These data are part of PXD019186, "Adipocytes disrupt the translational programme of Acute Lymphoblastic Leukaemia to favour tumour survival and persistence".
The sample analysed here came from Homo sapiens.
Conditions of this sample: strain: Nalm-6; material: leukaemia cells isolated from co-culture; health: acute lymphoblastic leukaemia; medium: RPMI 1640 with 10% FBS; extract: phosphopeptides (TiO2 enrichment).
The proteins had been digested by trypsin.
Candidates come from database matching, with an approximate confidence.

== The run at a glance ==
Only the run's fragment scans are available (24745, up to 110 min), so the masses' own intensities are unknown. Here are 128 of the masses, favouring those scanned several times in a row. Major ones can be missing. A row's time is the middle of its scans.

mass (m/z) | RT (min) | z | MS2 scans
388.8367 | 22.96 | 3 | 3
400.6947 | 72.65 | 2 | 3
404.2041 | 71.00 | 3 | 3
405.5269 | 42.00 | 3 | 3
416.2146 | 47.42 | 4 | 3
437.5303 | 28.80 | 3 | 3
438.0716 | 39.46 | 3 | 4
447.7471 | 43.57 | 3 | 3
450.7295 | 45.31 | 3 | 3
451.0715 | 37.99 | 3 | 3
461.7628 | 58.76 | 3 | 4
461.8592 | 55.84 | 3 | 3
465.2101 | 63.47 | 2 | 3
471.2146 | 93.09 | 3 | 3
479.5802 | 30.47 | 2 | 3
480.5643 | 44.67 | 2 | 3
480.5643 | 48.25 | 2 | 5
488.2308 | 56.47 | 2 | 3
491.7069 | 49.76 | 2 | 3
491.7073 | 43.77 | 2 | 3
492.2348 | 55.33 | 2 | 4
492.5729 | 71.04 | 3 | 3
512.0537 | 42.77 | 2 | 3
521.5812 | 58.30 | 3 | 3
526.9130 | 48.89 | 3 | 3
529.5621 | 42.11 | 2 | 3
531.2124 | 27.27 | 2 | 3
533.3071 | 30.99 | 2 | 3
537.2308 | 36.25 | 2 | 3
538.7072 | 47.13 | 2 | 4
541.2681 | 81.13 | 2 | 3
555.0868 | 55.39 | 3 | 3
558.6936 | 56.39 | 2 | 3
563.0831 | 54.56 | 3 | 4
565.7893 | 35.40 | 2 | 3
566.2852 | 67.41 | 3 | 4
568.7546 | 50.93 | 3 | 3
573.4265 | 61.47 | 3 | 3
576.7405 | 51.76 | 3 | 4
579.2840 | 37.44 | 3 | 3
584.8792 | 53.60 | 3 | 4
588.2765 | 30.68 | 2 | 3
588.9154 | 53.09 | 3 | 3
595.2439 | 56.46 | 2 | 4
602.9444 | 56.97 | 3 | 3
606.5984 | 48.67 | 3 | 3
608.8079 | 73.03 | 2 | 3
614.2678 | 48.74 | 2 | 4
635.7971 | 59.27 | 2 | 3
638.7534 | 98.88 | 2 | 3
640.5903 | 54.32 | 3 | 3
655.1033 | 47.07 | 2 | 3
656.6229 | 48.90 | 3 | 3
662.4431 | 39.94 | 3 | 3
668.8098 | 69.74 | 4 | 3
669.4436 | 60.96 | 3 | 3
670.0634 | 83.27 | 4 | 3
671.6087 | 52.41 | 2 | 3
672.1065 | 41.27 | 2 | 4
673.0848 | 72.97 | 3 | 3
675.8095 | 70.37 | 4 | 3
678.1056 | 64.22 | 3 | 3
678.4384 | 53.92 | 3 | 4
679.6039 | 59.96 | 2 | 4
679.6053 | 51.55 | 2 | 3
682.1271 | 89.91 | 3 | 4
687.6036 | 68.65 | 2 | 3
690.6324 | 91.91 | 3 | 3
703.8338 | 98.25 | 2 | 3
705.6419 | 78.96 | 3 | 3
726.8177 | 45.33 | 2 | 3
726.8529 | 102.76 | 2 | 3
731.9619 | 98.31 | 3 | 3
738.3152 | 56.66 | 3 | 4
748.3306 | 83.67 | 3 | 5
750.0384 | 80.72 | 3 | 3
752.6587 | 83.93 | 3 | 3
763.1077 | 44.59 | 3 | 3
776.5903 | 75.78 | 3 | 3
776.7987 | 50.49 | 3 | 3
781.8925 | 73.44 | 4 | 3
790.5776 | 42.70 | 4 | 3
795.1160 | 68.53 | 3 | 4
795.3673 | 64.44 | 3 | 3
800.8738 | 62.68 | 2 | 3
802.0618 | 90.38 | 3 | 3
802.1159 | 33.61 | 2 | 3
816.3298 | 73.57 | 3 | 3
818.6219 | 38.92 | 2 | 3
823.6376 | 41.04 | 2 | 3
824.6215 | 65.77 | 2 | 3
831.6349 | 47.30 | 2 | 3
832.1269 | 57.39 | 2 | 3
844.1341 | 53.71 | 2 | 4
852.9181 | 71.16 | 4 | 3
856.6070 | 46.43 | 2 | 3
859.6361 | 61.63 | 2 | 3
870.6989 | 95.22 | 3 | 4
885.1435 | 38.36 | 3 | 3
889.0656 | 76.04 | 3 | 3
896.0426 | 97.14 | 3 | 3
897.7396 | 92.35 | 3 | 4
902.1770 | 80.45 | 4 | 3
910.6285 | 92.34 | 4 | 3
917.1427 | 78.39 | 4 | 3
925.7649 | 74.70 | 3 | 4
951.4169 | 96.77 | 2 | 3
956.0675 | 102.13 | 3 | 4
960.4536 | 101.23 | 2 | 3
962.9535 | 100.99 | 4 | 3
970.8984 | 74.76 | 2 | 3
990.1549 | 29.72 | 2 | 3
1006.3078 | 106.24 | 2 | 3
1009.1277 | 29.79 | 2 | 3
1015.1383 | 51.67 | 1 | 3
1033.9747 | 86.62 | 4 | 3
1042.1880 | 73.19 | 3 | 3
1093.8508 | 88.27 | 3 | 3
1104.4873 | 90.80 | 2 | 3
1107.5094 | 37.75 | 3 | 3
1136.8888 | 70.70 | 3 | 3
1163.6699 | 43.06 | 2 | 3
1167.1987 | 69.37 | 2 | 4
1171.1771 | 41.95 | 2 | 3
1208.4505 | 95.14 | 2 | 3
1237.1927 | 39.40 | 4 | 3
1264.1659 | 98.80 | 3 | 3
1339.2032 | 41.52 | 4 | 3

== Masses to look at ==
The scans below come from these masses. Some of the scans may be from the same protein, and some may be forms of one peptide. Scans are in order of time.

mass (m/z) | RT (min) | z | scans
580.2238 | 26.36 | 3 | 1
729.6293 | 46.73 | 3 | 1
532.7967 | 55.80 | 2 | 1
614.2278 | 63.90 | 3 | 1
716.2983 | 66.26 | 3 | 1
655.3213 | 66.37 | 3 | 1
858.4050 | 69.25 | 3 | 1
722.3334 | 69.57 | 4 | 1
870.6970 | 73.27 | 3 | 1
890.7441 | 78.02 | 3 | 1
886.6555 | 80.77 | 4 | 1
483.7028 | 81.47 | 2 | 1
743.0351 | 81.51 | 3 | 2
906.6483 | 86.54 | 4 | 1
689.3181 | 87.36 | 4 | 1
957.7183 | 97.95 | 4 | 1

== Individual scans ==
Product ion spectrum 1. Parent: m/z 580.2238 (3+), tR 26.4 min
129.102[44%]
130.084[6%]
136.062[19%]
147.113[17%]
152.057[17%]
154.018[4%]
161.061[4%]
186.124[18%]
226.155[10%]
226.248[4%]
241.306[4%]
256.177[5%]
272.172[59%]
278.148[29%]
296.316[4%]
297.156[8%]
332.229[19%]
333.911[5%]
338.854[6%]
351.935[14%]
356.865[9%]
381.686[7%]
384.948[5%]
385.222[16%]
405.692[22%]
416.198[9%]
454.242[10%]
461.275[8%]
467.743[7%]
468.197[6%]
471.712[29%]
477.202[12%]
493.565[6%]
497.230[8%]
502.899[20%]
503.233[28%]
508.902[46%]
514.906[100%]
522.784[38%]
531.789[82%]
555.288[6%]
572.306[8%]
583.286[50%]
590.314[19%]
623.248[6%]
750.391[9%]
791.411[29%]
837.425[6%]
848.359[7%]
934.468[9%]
Putative peptide: RVES(+79.97)EES(+79.97)GDEEGKK (99%)
Peak assignments: y1 = 147.11; y3 = 332.23; y4 = 461.28; y5 = 590.31; y7^2+ = 381.69; b2 = 256.18; b3 = 385.22; y1-H2O = 129.10; y5-H2O = 572.31; y8-H3PO4^2+ = 416.20; b4-H3PO4 = 454.24; b5-H3PO4 = 583.29

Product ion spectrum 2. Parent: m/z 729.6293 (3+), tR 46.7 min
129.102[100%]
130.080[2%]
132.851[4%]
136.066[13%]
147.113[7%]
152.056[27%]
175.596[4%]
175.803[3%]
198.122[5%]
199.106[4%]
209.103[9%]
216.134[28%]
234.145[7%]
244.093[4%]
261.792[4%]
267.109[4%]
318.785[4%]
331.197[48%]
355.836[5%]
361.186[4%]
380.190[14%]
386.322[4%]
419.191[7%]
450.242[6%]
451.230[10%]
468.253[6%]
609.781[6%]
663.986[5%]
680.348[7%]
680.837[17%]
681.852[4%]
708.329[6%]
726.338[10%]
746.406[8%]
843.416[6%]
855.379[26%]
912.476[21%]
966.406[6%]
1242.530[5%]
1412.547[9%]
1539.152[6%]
Putative peptide: SKYGLQDS(+79.97)DEEEEEHPSK (85%)
Peak assignments: y1 = 147.11; y2 = 234.15; y3 = 331.20; y4 = 468.25; y6 = 726.34; y7 = 855.38; b2 = 216.13; y1-H2O = 129.10; y4-H2O = 450.24; y4-NH3 = 451.23; y6-H2O = 708.33; y8-H2O = 966.41; y12-H3PO4 = 1412.55; b2-H2O = 198.12; b2-NH3 = 199.11; b3-H2O = 361.19; b4-NH3 = 419.19

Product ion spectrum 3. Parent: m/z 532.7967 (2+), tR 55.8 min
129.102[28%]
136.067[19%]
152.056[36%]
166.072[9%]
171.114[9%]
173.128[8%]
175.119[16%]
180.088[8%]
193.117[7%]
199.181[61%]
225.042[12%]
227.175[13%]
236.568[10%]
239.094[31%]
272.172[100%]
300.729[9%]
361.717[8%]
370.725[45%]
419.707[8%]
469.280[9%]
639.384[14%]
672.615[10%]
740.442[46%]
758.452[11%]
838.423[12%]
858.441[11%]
Putative peptide: LLTGIKS(+79.97)PR (98%)
Peak assignments: y1 = 175.12; y2 = 272.17; y7 = 838.42; b2 = 227.18; y7-H3PO4 = 740.44; y7-H3PO4^2+ = 370.73; a2 = 199.18; internal GI = 171.11

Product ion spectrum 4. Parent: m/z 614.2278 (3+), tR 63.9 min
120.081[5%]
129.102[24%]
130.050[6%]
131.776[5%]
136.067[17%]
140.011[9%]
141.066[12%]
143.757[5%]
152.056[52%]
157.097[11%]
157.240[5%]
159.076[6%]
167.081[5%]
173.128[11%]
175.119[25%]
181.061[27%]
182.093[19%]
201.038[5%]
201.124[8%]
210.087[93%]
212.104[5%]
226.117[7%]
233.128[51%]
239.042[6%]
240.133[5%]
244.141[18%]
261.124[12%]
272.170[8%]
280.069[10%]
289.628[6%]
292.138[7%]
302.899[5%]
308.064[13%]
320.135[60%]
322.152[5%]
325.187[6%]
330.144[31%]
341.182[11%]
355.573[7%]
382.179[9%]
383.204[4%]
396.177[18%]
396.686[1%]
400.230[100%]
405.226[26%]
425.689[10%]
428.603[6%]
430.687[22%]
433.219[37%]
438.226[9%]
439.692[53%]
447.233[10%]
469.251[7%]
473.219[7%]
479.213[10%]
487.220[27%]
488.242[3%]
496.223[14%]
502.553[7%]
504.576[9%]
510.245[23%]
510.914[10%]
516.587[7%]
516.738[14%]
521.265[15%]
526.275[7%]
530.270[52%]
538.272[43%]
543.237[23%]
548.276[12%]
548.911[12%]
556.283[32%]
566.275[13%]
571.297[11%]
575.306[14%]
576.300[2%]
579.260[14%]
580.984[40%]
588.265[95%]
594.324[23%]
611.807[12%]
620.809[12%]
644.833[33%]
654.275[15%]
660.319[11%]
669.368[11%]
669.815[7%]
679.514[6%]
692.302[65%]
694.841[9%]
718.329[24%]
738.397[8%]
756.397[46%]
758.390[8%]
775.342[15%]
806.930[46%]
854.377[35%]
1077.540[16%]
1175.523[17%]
Putative peptide: S(+79.97)AS(+79.97)PYPSHSLSS(+79.97)PQR (90%); or S(+79.97)AS(+79.97)PYPSHSLS(+79.97)SPQR (5%)
Positional isomers that this scan does not fully resolve.
Peak assignments (top candidate): y1 = 175.12; y3 = 400.23; y7 = 854.38; y8^2+ = 496.22; y10 = 1175.52; y10^2+ = 588.27; y12^2+ = 718.33; b2 = 239.04; y3-NH3 = 383.20; y4-H3PO4 = 469.25; y5-H3PO4 = 556.28; y6-H3PO4 = 669.37; y7-H3PO4 = 756.40; y8-H3PO4^2+ = 447.23; y8-H2O^2+ = 487.22; y10-H3PO4 = 1077.54; y10-H2O^2+ = 579.26; y11-H3PO4^2+ = 620.81; b2-H3PO4 = 141.07; b3-H3PO4 = 308.06; a1 = 140.01; internal PSH = 322.15

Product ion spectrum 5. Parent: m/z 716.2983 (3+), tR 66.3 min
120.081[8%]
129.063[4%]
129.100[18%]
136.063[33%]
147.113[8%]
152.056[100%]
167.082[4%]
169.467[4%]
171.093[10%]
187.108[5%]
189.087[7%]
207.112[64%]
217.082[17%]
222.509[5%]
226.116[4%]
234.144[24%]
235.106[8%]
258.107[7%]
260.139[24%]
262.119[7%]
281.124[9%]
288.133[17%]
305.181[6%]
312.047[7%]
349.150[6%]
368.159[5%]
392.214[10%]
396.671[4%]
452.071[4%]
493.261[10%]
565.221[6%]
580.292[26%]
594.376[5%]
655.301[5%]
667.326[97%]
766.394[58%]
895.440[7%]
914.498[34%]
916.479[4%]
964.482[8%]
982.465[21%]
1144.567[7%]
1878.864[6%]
Putative peptide: SFNYS(+79.97)PNSSTSEVSSTSASK (75%); or SFNYSPNS(+79.97)STSEVSSTSASK (10%); or SFNYSPNSS(+79.97)TSEVSSTSASK (5%)
Positional isomers that this scan does not fully resolve.
Peak assignments (top candidate): y1 = 147.11; y2 = 234.14; y3 = 305.18; y4 = 392.21; y5 = 493.26; y6 = 580.29; y7 = 667.33; y8 = 766.39; y9 = 895.44; y10 = 982.47; b2 = 235.11; b3 = 349.15; y1-H2O = 129.10; a2 = 207.11; internal VS = 187.11; internal ST = 189.09; internal SE = 217.08; internal FN = 262.12; immonium F = 120.08

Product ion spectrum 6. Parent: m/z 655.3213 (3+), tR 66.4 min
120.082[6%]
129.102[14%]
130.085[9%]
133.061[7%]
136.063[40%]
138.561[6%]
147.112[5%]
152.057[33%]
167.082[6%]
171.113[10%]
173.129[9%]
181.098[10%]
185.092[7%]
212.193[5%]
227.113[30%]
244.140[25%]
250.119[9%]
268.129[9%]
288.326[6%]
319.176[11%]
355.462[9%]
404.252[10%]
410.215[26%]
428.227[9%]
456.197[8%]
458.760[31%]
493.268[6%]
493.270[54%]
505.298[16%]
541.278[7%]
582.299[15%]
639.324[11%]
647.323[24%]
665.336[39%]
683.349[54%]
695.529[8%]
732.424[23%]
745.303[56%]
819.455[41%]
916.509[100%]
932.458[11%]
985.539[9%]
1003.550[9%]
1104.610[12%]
Putative peptide: SRPSPGTPTS(+79.97)PSNLTSGLK (85%); or SRPSPGTPT(+79.97)SPSNLTSGLK (5%)
Positional isomers that this scan does not fully resolve.
Peak assignments (top candidate): y1 = 147.11; y4 = 404.25; y5 = 505.30; y7 = 732.42; y8 = 819.46; y9 = 916.51; y9^2+ = 458.76; b2 = 244.14; b4 = 428.23; b6 = 582.30; b7 = 683.35; y1-H2O = 129.10; y1-NH3 = 130.09; y10-H3PO4 = 985.54; y10-H3PO4^2+ = 493.27; b2-NH3 = 227.11; b4-H2O = 410.22; b7-H2O = 665.34; internal PS-H2O = 167.08; internal GL = 171.11; internal PS = 185.09

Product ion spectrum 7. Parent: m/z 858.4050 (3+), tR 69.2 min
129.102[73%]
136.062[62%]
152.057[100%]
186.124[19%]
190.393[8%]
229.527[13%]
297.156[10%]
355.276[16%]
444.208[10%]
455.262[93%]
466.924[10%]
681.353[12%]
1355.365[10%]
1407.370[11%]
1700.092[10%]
Putative peptide: GKEELAEAEIIKDSPDS(+79.97)PEPPNK (35%); or GKEELAEAEIIKDS(+79.97)PDSPEPPNK (25%)
Positional isomers that this scan does not fully resolve.
Peak assignments (top candidate): y4 = 455.26; y6 = 681.35; b2 = 186.12; b4 = 444.21; y1-H2O = 129.10; b3-H2O = 297.16

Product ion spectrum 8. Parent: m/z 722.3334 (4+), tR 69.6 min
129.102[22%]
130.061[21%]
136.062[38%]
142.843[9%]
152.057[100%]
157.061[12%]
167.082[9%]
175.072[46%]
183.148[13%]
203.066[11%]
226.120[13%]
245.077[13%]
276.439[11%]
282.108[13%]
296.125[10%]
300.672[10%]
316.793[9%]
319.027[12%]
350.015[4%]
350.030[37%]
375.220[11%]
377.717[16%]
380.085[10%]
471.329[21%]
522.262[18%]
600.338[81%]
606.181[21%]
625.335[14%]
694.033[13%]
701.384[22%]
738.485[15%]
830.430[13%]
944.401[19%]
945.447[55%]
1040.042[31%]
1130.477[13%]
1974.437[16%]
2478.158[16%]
Putative peptide: DSPDS(+79.97)PEPPNKKPLVEMDETPQVEK (70%); or DS(+79.97)PDSPEPPNKKPLVEMDETPQVEK (20%)
Positional isomers that this scan does not fully resolve.
Peak assignments (top candidate): y3 = 375.22; y5 = 600.34; y5^2+ = 300.67; y6 = 701.38; y7 = 830.43; y8 = 945.45; y18^2+ = 1040.04; b2 = 203.07; y1-H2O = 129.10; b3-H2O = 282.11; a2 = 175.07; internal PDS(+79.97) = 380.09; internal PDS(+79.97)PE = 606.18

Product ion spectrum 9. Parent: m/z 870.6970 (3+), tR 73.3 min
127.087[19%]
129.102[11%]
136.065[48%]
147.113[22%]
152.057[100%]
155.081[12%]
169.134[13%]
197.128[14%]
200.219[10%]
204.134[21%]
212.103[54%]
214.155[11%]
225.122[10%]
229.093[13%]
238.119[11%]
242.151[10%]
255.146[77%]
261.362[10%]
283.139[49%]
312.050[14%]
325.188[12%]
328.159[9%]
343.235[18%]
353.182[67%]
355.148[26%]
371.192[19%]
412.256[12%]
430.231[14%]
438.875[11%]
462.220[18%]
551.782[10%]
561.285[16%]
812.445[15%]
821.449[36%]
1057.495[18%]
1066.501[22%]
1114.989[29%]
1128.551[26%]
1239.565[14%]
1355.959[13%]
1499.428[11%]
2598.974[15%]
Putative peptide: GPGAPGLAHLQES(+79.97)QAGS(+79.97)DTDVEEGK (50%); or GPGAPGLAHLQESQAGS(+79.97)DT(+79.97)DVEEGK (25%); or GPGAPGLAHLQES(+79.97)QAGSDT(+79.97)DVEEGK (15%)
Positional isomers that this scan does not fully resolve.
Peak assignments (top candidate): y1 = 147.11; y2 = 204.13; y4 = 462.22; y5 = 561.29; b2 = 155.08; b3 = 212.10; b4 = 283.14; y1-H2O = 129.10; a2 = 127.09; a4 = 255.15; internal GLA = 242.15; internal LQE-H2O = 353.18; internal LQE = 371.19

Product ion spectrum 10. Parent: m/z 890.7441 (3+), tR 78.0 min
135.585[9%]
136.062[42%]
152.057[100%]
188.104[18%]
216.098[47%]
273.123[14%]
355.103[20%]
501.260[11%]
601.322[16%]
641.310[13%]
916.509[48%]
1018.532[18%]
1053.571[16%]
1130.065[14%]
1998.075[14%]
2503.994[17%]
Putative peptide: NTGVS(+79.97)PASRPS(+79.97)PGTPTSPSNLTSGLK (15%); or NTGVS(+79.97)PASRPSPGTPTS(+79.97)PSNLTSGLK (10%); or NTGVSPASRPS(+79.97)PGTPTS(+79.97)PSNLTSGLK (10%); or NTGVS(+79.97)PASRPSPGT(+79.97)PTSPSNLTSGLK (5%)
Positional isomers that this scan does not fully resolve.
Peak assignments (top candidate): y9 = 916.51; y12^2+ = 601.32; b2 = 216.10; b3 = 273.12; a2 = 188.10

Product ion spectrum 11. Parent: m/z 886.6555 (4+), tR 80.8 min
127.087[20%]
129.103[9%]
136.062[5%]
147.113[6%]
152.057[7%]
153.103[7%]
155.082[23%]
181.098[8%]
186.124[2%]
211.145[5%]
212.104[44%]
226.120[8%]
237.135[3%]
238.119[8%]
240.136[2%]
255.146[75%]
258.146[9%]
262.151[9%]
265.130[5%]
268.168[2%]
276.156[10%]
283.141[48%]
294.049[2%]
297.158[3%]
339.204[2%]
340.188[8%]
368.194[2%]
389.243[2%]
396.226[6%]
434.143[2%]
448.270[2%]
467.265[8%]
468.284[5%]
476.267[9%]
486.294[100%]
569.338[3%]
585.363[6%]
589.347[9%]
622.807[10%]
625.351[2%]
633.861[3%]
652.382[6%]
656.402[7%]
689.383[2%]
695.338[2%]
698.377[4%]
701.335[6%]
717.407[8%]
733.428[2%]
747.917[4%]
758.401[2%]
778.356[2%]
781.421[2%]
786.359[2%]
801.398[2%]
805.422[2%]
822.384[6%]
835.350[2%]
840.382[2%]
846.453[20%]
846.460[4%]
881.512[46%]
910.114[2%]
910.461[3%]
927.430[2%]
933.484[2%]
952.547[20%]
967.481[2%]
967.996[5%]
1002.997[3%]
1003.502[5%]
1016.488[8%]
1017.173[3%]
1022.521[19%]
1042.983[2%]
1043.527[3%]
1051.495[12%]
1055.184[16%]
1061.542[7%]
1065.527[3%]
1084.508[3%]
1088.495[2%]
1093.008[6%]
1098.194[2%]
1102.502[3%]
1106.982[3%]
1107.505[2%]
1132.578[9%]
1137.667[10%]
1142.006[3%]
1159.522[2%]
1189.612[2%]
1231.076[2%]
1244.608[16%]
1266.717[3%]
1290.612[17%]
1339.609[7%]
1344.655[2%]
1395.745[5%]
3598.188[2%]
Putative peptide: GPGAPGLAHLQES(+79.97)QAGS(+79.97)DTDVEEGKAPQAVPLEK (45%); or GPGAPGLAHLQESQAGS(+79.97)DT(+79.97)DVEEGKAPQAVPLEK (35%); or GPGAPGLAHLQES(+79.97)QAGSDT(+79.97)DVEEGKAPQAVPLEK (15%)
Positional isomers that this scan does not fully resolve.
Peak assignments (top candidate): y1 = 147.11; y2 = 276.16; y3 = 389.24; y4 = 486.29; y5 = 585.36; y6 = 656.40; y8 = 881.51; y9 = 952.55; y11 = 1137.67; y11^2+ = 569.34; y12 = 1266.72; y12^2+ = 633.86; y13 = 1395.75; y13^2+ = 698.38; y14^2+ = 747.92; y15^2+ = 805.42; b2 = 155.08; b3 = 212.10; b4 = 283.14; b9 = 758.40; y1-H2O = 129.10; y2-H2O = 258.15; y4-H2O = 468.28; y12-NH3^2+ = 625.35; y13-H2O^2+ = 689.38; y22-H3PO4^2+ = 1159.52; b4-H2O = 265.13; a2 = 127.09; a4 = 255.15; internal GK = 186.12; internal PL = 211.15; internal PQ = 226.12; internal PGL = 268.17; internal APQ = 297.16; internal APGL = 339.20; internal PLE = 340.19; internal APQA = 368.19; internal PQAV = 396.23; internal PGLAH = 476.27; internal PGLAHL = 589.35

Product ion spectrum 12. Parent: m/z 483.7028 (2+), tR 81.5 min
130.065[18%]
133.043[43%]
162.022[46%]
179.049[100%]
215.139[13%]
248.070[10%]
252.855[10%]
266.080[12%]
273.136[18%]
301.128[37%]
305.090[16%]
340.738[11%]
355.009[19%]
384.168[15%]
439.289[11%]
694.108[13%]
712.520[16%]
Putative peptide: NWTLEGSC(+57.02) (90%)
Peak assignments: y1 = 179.05; y2 = 266.08; b2 = 301.13; y2-H2O = 248.07; y3-H2O = 305.09; b3-H2O = 384.17; a2 = 273.14; internal TL = 215.14; immonium C(cam) = 133.04

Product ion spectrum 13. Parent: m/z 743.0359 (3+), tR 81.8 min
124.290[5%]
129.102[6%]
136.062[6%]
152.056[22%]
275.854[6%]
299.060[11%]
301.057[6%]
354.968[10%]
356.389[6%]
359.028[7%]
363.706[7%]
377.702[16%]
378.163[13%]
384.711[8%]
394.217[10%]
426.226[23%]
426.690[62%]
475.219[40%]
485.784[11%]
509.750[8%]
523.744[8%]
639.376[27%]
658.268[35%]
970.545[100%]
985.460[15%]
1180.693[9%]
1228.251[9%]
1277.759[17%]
Putative peptide: GPRT(+79.97)PS(+79.97)PPPPIPEDIALGKK (90%)
Peak assignments: y9 = 970.55; y9^2+ = 485.78; y11 = 1180.69; y12 = 1277.76; y12^2+ = 639.38; y1-H2O = 129.10; b4-H3PO4 = 394.22; b6-H3PO4 = 658.27; b7-H3PO4^2+ = 378.16; b8-H3PO4^2+ = 426.69; b9-H3PO4^2+ = 475.22; b10-H3PO4^2+ = 523.74

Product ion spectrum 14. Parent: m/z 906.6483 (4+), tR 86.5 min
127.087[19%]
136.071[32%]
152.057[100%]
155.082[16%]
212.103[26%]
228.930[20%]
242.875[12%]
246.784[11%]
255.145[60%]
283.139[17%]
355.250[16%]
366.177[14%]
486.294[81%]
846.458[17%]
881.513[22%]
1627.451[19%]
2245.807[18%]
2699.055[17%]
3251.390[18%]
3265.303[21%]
Putative peptide: GPGAPGLAHLQES(+79.97)QAGS(+79.97)DT(+79.97)DVEEGKAPQAVPLEK (45%)
Peak assignments: y4 = 486.29; y8 = 881.51; b2 = 155.08; b3 = 212.10; b4 = 283.14; a2 = 127.09; a4 = 255.15

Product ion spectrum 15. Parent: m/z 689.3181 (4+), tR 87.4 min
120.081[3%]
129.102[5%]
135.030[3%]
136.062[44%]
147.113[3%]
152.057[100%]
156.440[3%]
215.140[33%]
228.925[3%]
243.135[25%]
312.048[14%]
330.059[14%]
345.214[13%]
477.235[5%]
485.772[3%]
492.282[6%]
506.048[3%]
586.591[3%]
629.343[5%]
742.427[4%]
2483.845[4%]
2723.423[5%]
Putative peptide: LEITS(+79.97)ENGEKSDDGTQDLLHFPTK (30%); or LEITSENGEKS(+79.97)DDGTQDLLHFPTK (30%); or LEIT(+79.97)SENGEKSDDGTQDLLHFPTK (20%); or LEITSENGEKSDDGT(+79.97)QDLLHFPTK (15%)
Positional isomers that this scan does not fully resolve.
Peak assignments (top candidate): y1 = 147.11; y3 = 345.21; y4 = 492.28; y5 = 629.34; y6 = 742.43; y8^2+ = 485.77; b2 = 243.14; y1-H2O = 129.10; a2 = 215.14; immonium F = 120.08

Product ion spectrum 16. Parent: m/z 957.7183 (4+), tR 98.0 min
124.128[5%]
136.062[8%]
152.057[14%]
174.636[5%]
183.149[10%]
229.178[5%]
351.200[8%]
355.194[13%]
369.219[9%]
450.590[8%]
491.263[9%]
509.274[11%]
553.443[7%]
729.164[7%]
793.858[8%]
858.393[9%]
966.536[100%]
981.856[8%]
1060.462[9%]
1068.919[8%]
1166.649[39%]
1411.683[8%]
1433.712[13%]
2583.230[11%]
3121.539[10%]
Putative peptide: GT(+79.97)PLGTPATSPPPAPLC(+57.02)HSDDYVHISLPQATVTPPR (20%); or GTPLGTPATS(+79.97)PPPAPLC(+57.02)HSDDYVHISLPQATVTPPR (15%); or GTPLGT(+79.97)PATSPPPAPLC(+57.02)HSDDYVHISLPQATVTPPR (10%); or GTPLGTPATSPPPAPLC(+57.02)HSDDY(+79.97)VHISLPQATVTPPR (10%)
Positional isomers that this scan does not fully resolve.
Peak assignments (top candidate): y3 = 369.22; y9 = 966.54; y11 = 1166.65; b11 = 1060.46; b4-H3PO4 = 351.20; b6-H3PO4 = 509.27; b9-H2O = 858.39

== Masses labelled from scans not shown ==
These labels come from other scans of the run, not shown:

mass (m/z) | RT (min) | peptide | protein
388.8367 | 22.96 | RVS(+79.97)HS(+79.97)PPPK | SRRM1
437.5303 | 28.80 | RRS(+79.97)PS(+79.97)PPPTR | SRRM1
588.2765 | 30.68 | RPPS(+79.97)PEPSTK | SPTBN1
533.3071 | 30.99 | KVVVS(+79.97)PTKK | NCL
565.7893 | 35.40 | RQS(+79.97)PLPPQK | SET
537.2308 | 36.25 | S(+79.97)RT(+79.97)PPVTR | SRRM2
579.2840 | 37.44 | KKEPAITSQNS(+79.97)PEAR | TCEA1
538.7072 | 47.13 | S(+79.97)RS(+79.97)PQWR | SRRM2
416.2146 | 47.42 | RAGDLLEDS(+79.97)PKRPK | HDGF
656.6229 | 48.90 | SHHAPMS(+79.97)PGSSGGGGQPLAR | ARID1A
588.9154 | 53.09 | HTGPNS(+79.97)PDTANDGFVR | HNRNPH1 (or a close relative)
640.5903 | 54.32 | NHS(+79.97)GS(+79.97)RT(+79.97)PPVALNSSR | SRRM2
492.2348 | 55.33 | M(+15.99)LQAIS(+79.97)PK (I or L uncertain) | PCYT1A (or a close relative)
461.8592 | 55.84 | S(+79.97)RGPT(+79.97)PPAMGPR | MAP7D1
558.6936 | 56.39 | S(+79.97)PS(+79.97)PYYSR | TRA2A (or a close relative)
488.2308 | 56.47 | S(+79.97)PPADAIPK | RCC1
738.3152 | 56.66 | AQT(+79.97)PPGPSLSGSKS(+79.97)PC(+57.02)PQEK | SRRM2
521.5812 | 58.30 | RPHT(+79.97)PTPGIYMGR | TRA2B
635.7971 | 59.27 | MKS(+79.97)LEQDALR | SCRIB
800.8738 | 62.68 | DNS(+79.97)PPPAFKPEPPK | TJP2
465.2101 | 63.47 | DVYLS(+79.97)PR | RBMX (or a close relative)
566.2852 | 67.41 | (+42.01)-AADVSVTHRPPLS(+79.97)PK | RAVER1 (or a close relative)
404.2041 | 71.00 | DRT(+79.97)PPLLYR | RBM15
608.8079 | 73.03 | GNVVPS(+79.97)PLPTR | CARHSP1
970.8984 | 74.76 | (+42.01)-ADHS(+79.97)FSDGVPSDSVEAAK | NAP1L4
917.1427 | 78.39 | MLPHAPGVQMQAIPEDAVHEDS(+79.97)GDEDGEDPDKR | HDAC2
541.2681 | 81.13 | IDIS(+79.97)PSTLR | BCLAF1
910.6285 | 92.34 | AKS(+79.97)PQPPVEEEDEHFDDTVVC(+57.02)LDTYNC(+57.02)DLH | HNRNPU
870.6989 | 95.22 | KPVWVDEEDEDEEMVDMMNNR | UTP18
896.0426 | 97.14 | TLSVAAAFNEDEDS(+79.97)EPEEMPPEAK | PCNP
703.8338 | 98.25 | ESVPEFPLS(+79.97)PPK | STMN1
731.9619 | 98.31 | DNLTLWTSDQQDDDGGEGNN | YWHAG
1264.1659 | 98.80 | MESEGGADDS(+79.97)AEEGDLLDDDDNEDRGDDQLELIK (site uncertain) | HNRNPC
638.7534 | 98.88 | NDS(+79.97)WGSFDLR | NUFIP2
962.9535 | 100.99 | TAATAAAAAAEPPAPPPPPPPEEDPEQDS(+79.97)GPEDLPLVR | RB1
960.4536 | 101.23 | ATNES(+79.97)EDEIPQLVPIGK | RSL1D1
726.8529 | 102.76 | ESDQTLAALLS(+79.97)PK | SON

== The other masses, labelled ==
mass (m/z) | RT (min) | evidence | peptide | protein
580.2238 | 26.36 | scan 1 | RVES(+79.97)EES(+79.97)GDEEGKK | PPP1R7
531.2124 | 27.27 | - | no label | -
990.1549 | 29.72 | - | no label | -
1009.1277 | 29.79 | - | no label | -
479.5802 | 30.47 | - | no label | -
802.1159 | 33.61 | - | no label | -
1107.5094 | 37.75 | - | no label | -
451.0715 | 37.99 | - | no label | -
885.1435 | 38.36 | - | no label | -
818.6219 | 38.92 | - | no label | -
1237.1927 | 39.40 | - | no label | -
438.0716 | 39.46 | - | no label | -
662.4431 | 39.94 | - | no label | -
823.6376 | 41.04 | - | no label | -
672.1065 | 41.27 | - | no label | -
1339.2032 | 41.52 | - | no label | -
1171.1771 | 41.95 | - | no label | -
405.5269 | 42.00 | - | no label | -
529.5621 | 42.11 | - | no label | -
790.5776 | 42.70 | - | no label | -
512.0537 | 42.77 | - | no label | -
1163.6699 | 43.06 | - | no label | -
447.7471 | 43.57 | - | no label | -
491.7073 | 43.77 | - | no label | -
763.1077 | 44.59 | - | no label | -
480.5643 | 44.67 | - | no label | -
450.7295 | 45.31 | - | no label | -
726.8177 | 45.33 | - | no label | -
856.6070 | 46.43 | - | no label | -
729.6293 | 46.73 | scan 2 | SKYGLQDS(+79.97)DEEEEEHPSK | NUP98
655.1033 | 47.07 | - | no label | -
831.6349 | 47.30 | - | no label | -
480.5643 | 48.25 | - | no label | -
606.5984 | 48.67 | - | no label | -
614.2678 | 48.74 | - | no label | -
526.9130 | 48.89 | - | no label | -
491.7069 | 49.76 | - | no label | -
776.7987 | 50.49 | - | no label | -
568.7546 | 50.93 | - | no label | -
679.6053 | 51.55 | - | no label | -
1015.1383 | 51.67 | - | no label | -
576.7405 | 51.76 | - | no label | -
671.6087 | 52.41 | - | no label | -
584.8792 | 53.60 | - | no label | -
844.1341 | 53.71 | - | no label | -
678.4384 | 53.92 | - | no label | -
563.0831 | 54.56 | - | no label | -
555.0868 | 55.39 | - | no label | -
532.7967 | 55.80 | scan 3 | LLTGIKS(+79.97)PR | MGA
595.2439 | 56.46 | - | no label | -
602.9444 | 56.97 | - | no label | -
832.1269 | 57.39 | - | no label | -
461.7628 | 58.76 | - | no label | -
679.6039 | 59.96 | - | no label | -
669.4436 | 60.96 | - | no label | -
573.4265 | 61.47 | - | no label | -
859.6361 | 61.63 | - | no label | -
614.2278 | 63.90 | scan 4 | S(+79.97)AS(+79.97)PYPSHSLSS(+79.97)PQR (site uncertain) | ZC3H13
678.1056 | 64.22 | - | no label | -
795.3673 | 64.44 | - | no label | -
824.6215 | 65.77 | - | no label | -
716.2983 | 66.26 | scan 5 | SFNYS(+79.97)PNSSTSEVSSTSASK (site uncertain) | RPRD2
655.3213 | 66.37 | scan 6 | SRPSPGTPTS(+79.97)PSNLTSGLK (site uncertain) | RPRD2
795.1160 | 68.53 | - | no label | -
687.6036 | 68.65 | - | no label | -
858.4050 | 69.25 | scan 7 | GKEELAEAEIIKDSPDS(+79.97)PEPPNK (only a guess) | INTS13, if the peptide is right
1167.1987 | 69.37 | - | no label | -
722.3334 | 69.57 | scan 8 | DSPDS(+79.97)PEPPNKKPLVEMDETPQVEK (site uncertain) | INTS13
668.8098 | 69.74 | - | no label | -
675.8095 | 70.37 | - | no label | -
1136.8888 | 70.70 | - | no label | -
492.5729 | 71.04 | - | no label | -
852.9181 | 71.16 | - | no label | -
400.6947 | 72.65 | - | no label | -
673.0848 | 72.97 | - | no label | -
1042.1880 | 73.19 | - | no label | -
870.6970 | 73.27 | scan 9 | GPGAPGLAHLQES(+79.97)QAGS(+79.97)DTDVEEGK (site uncertain) | MDC1
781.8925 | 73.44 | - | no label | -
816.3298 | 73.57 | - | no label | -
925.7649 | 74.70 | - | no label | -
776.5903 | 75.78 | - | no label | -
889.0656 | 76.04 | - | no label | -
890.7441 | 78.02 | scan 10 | NTGVS(+79.97)PASRPS(+79.97)PGTPTSPSNLTSGLK (only a guess) | RPRD2, if the peptide is right
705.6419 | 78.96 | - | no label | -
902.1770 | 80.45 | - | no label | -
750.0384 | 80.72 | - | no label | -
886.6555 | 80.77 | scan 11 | GPGAPGLAHLQES(+79.97)QAGS(+79.97)DTDVEEGKAPQAVPLEK (site uncertain) | MDC1
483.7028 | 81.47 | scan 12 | NWTLEGSC(+57.02) | PFAS
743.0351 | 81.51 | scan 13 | GPRT(+79.97)PS(+79.97)PPPPIPEDIALGKK | ZC3H13
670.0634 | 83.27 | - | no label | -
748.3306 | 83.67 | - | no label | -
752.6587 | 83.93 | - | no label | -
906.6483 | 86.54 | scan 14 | GPGAPGLAHLQES(+79.97)QAGS(+79.97)DT(+79.97)DVEEGKAPQAVPLEK (only a guess) | MDC1, if the peptide is right
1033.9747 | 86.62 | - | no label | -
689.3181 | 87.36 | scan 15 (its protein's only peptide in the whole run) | LEITS(+79.97)ENGEKSDDGTQDLLHFPTK (site uncertain) | PRDM10 (rests on one peptide)
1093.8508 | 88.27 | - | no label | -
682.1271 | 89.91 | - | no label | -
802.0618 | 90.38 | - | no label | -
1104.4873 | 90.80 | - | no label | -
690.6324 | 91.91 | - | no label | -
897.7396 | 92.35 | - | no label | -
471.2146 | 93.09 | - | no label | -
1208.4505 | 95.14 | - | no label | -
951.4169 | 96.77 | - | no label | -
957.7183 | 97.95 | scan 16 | GT(+79.97)PLGTPATSPPPAPLC(+57.02)HSDDYVHISLPQATVTPPR (only a guess) | TSC1, if the peptide is right
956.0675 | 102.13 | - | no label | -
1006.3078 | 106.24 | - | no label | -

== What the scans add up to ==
- Scans 4 and 13: 2 peptides of Zinc finger CCCH domain-containing protein 13 (ZC3H13, Q5T200). These scans cover residues 260-279 and 370-384 of its 1668 residues.
- Scans 5 and 6: 2 peptides of Regulation of nuclear pre-mRNA domain-containing protein 2 (RPRD2, Q5VT52). These scans cover residues 476-494 and 589-608 of its 1461 residues. Scan 10 may belong here too.
- Scans 9 and 11: 2 peptides of Mediator of DNA damage checkpoint protein 1 (MDC1, Q14676). These scans cover residues 360-393 of its 2089 residues. Scan 14 may belong here too.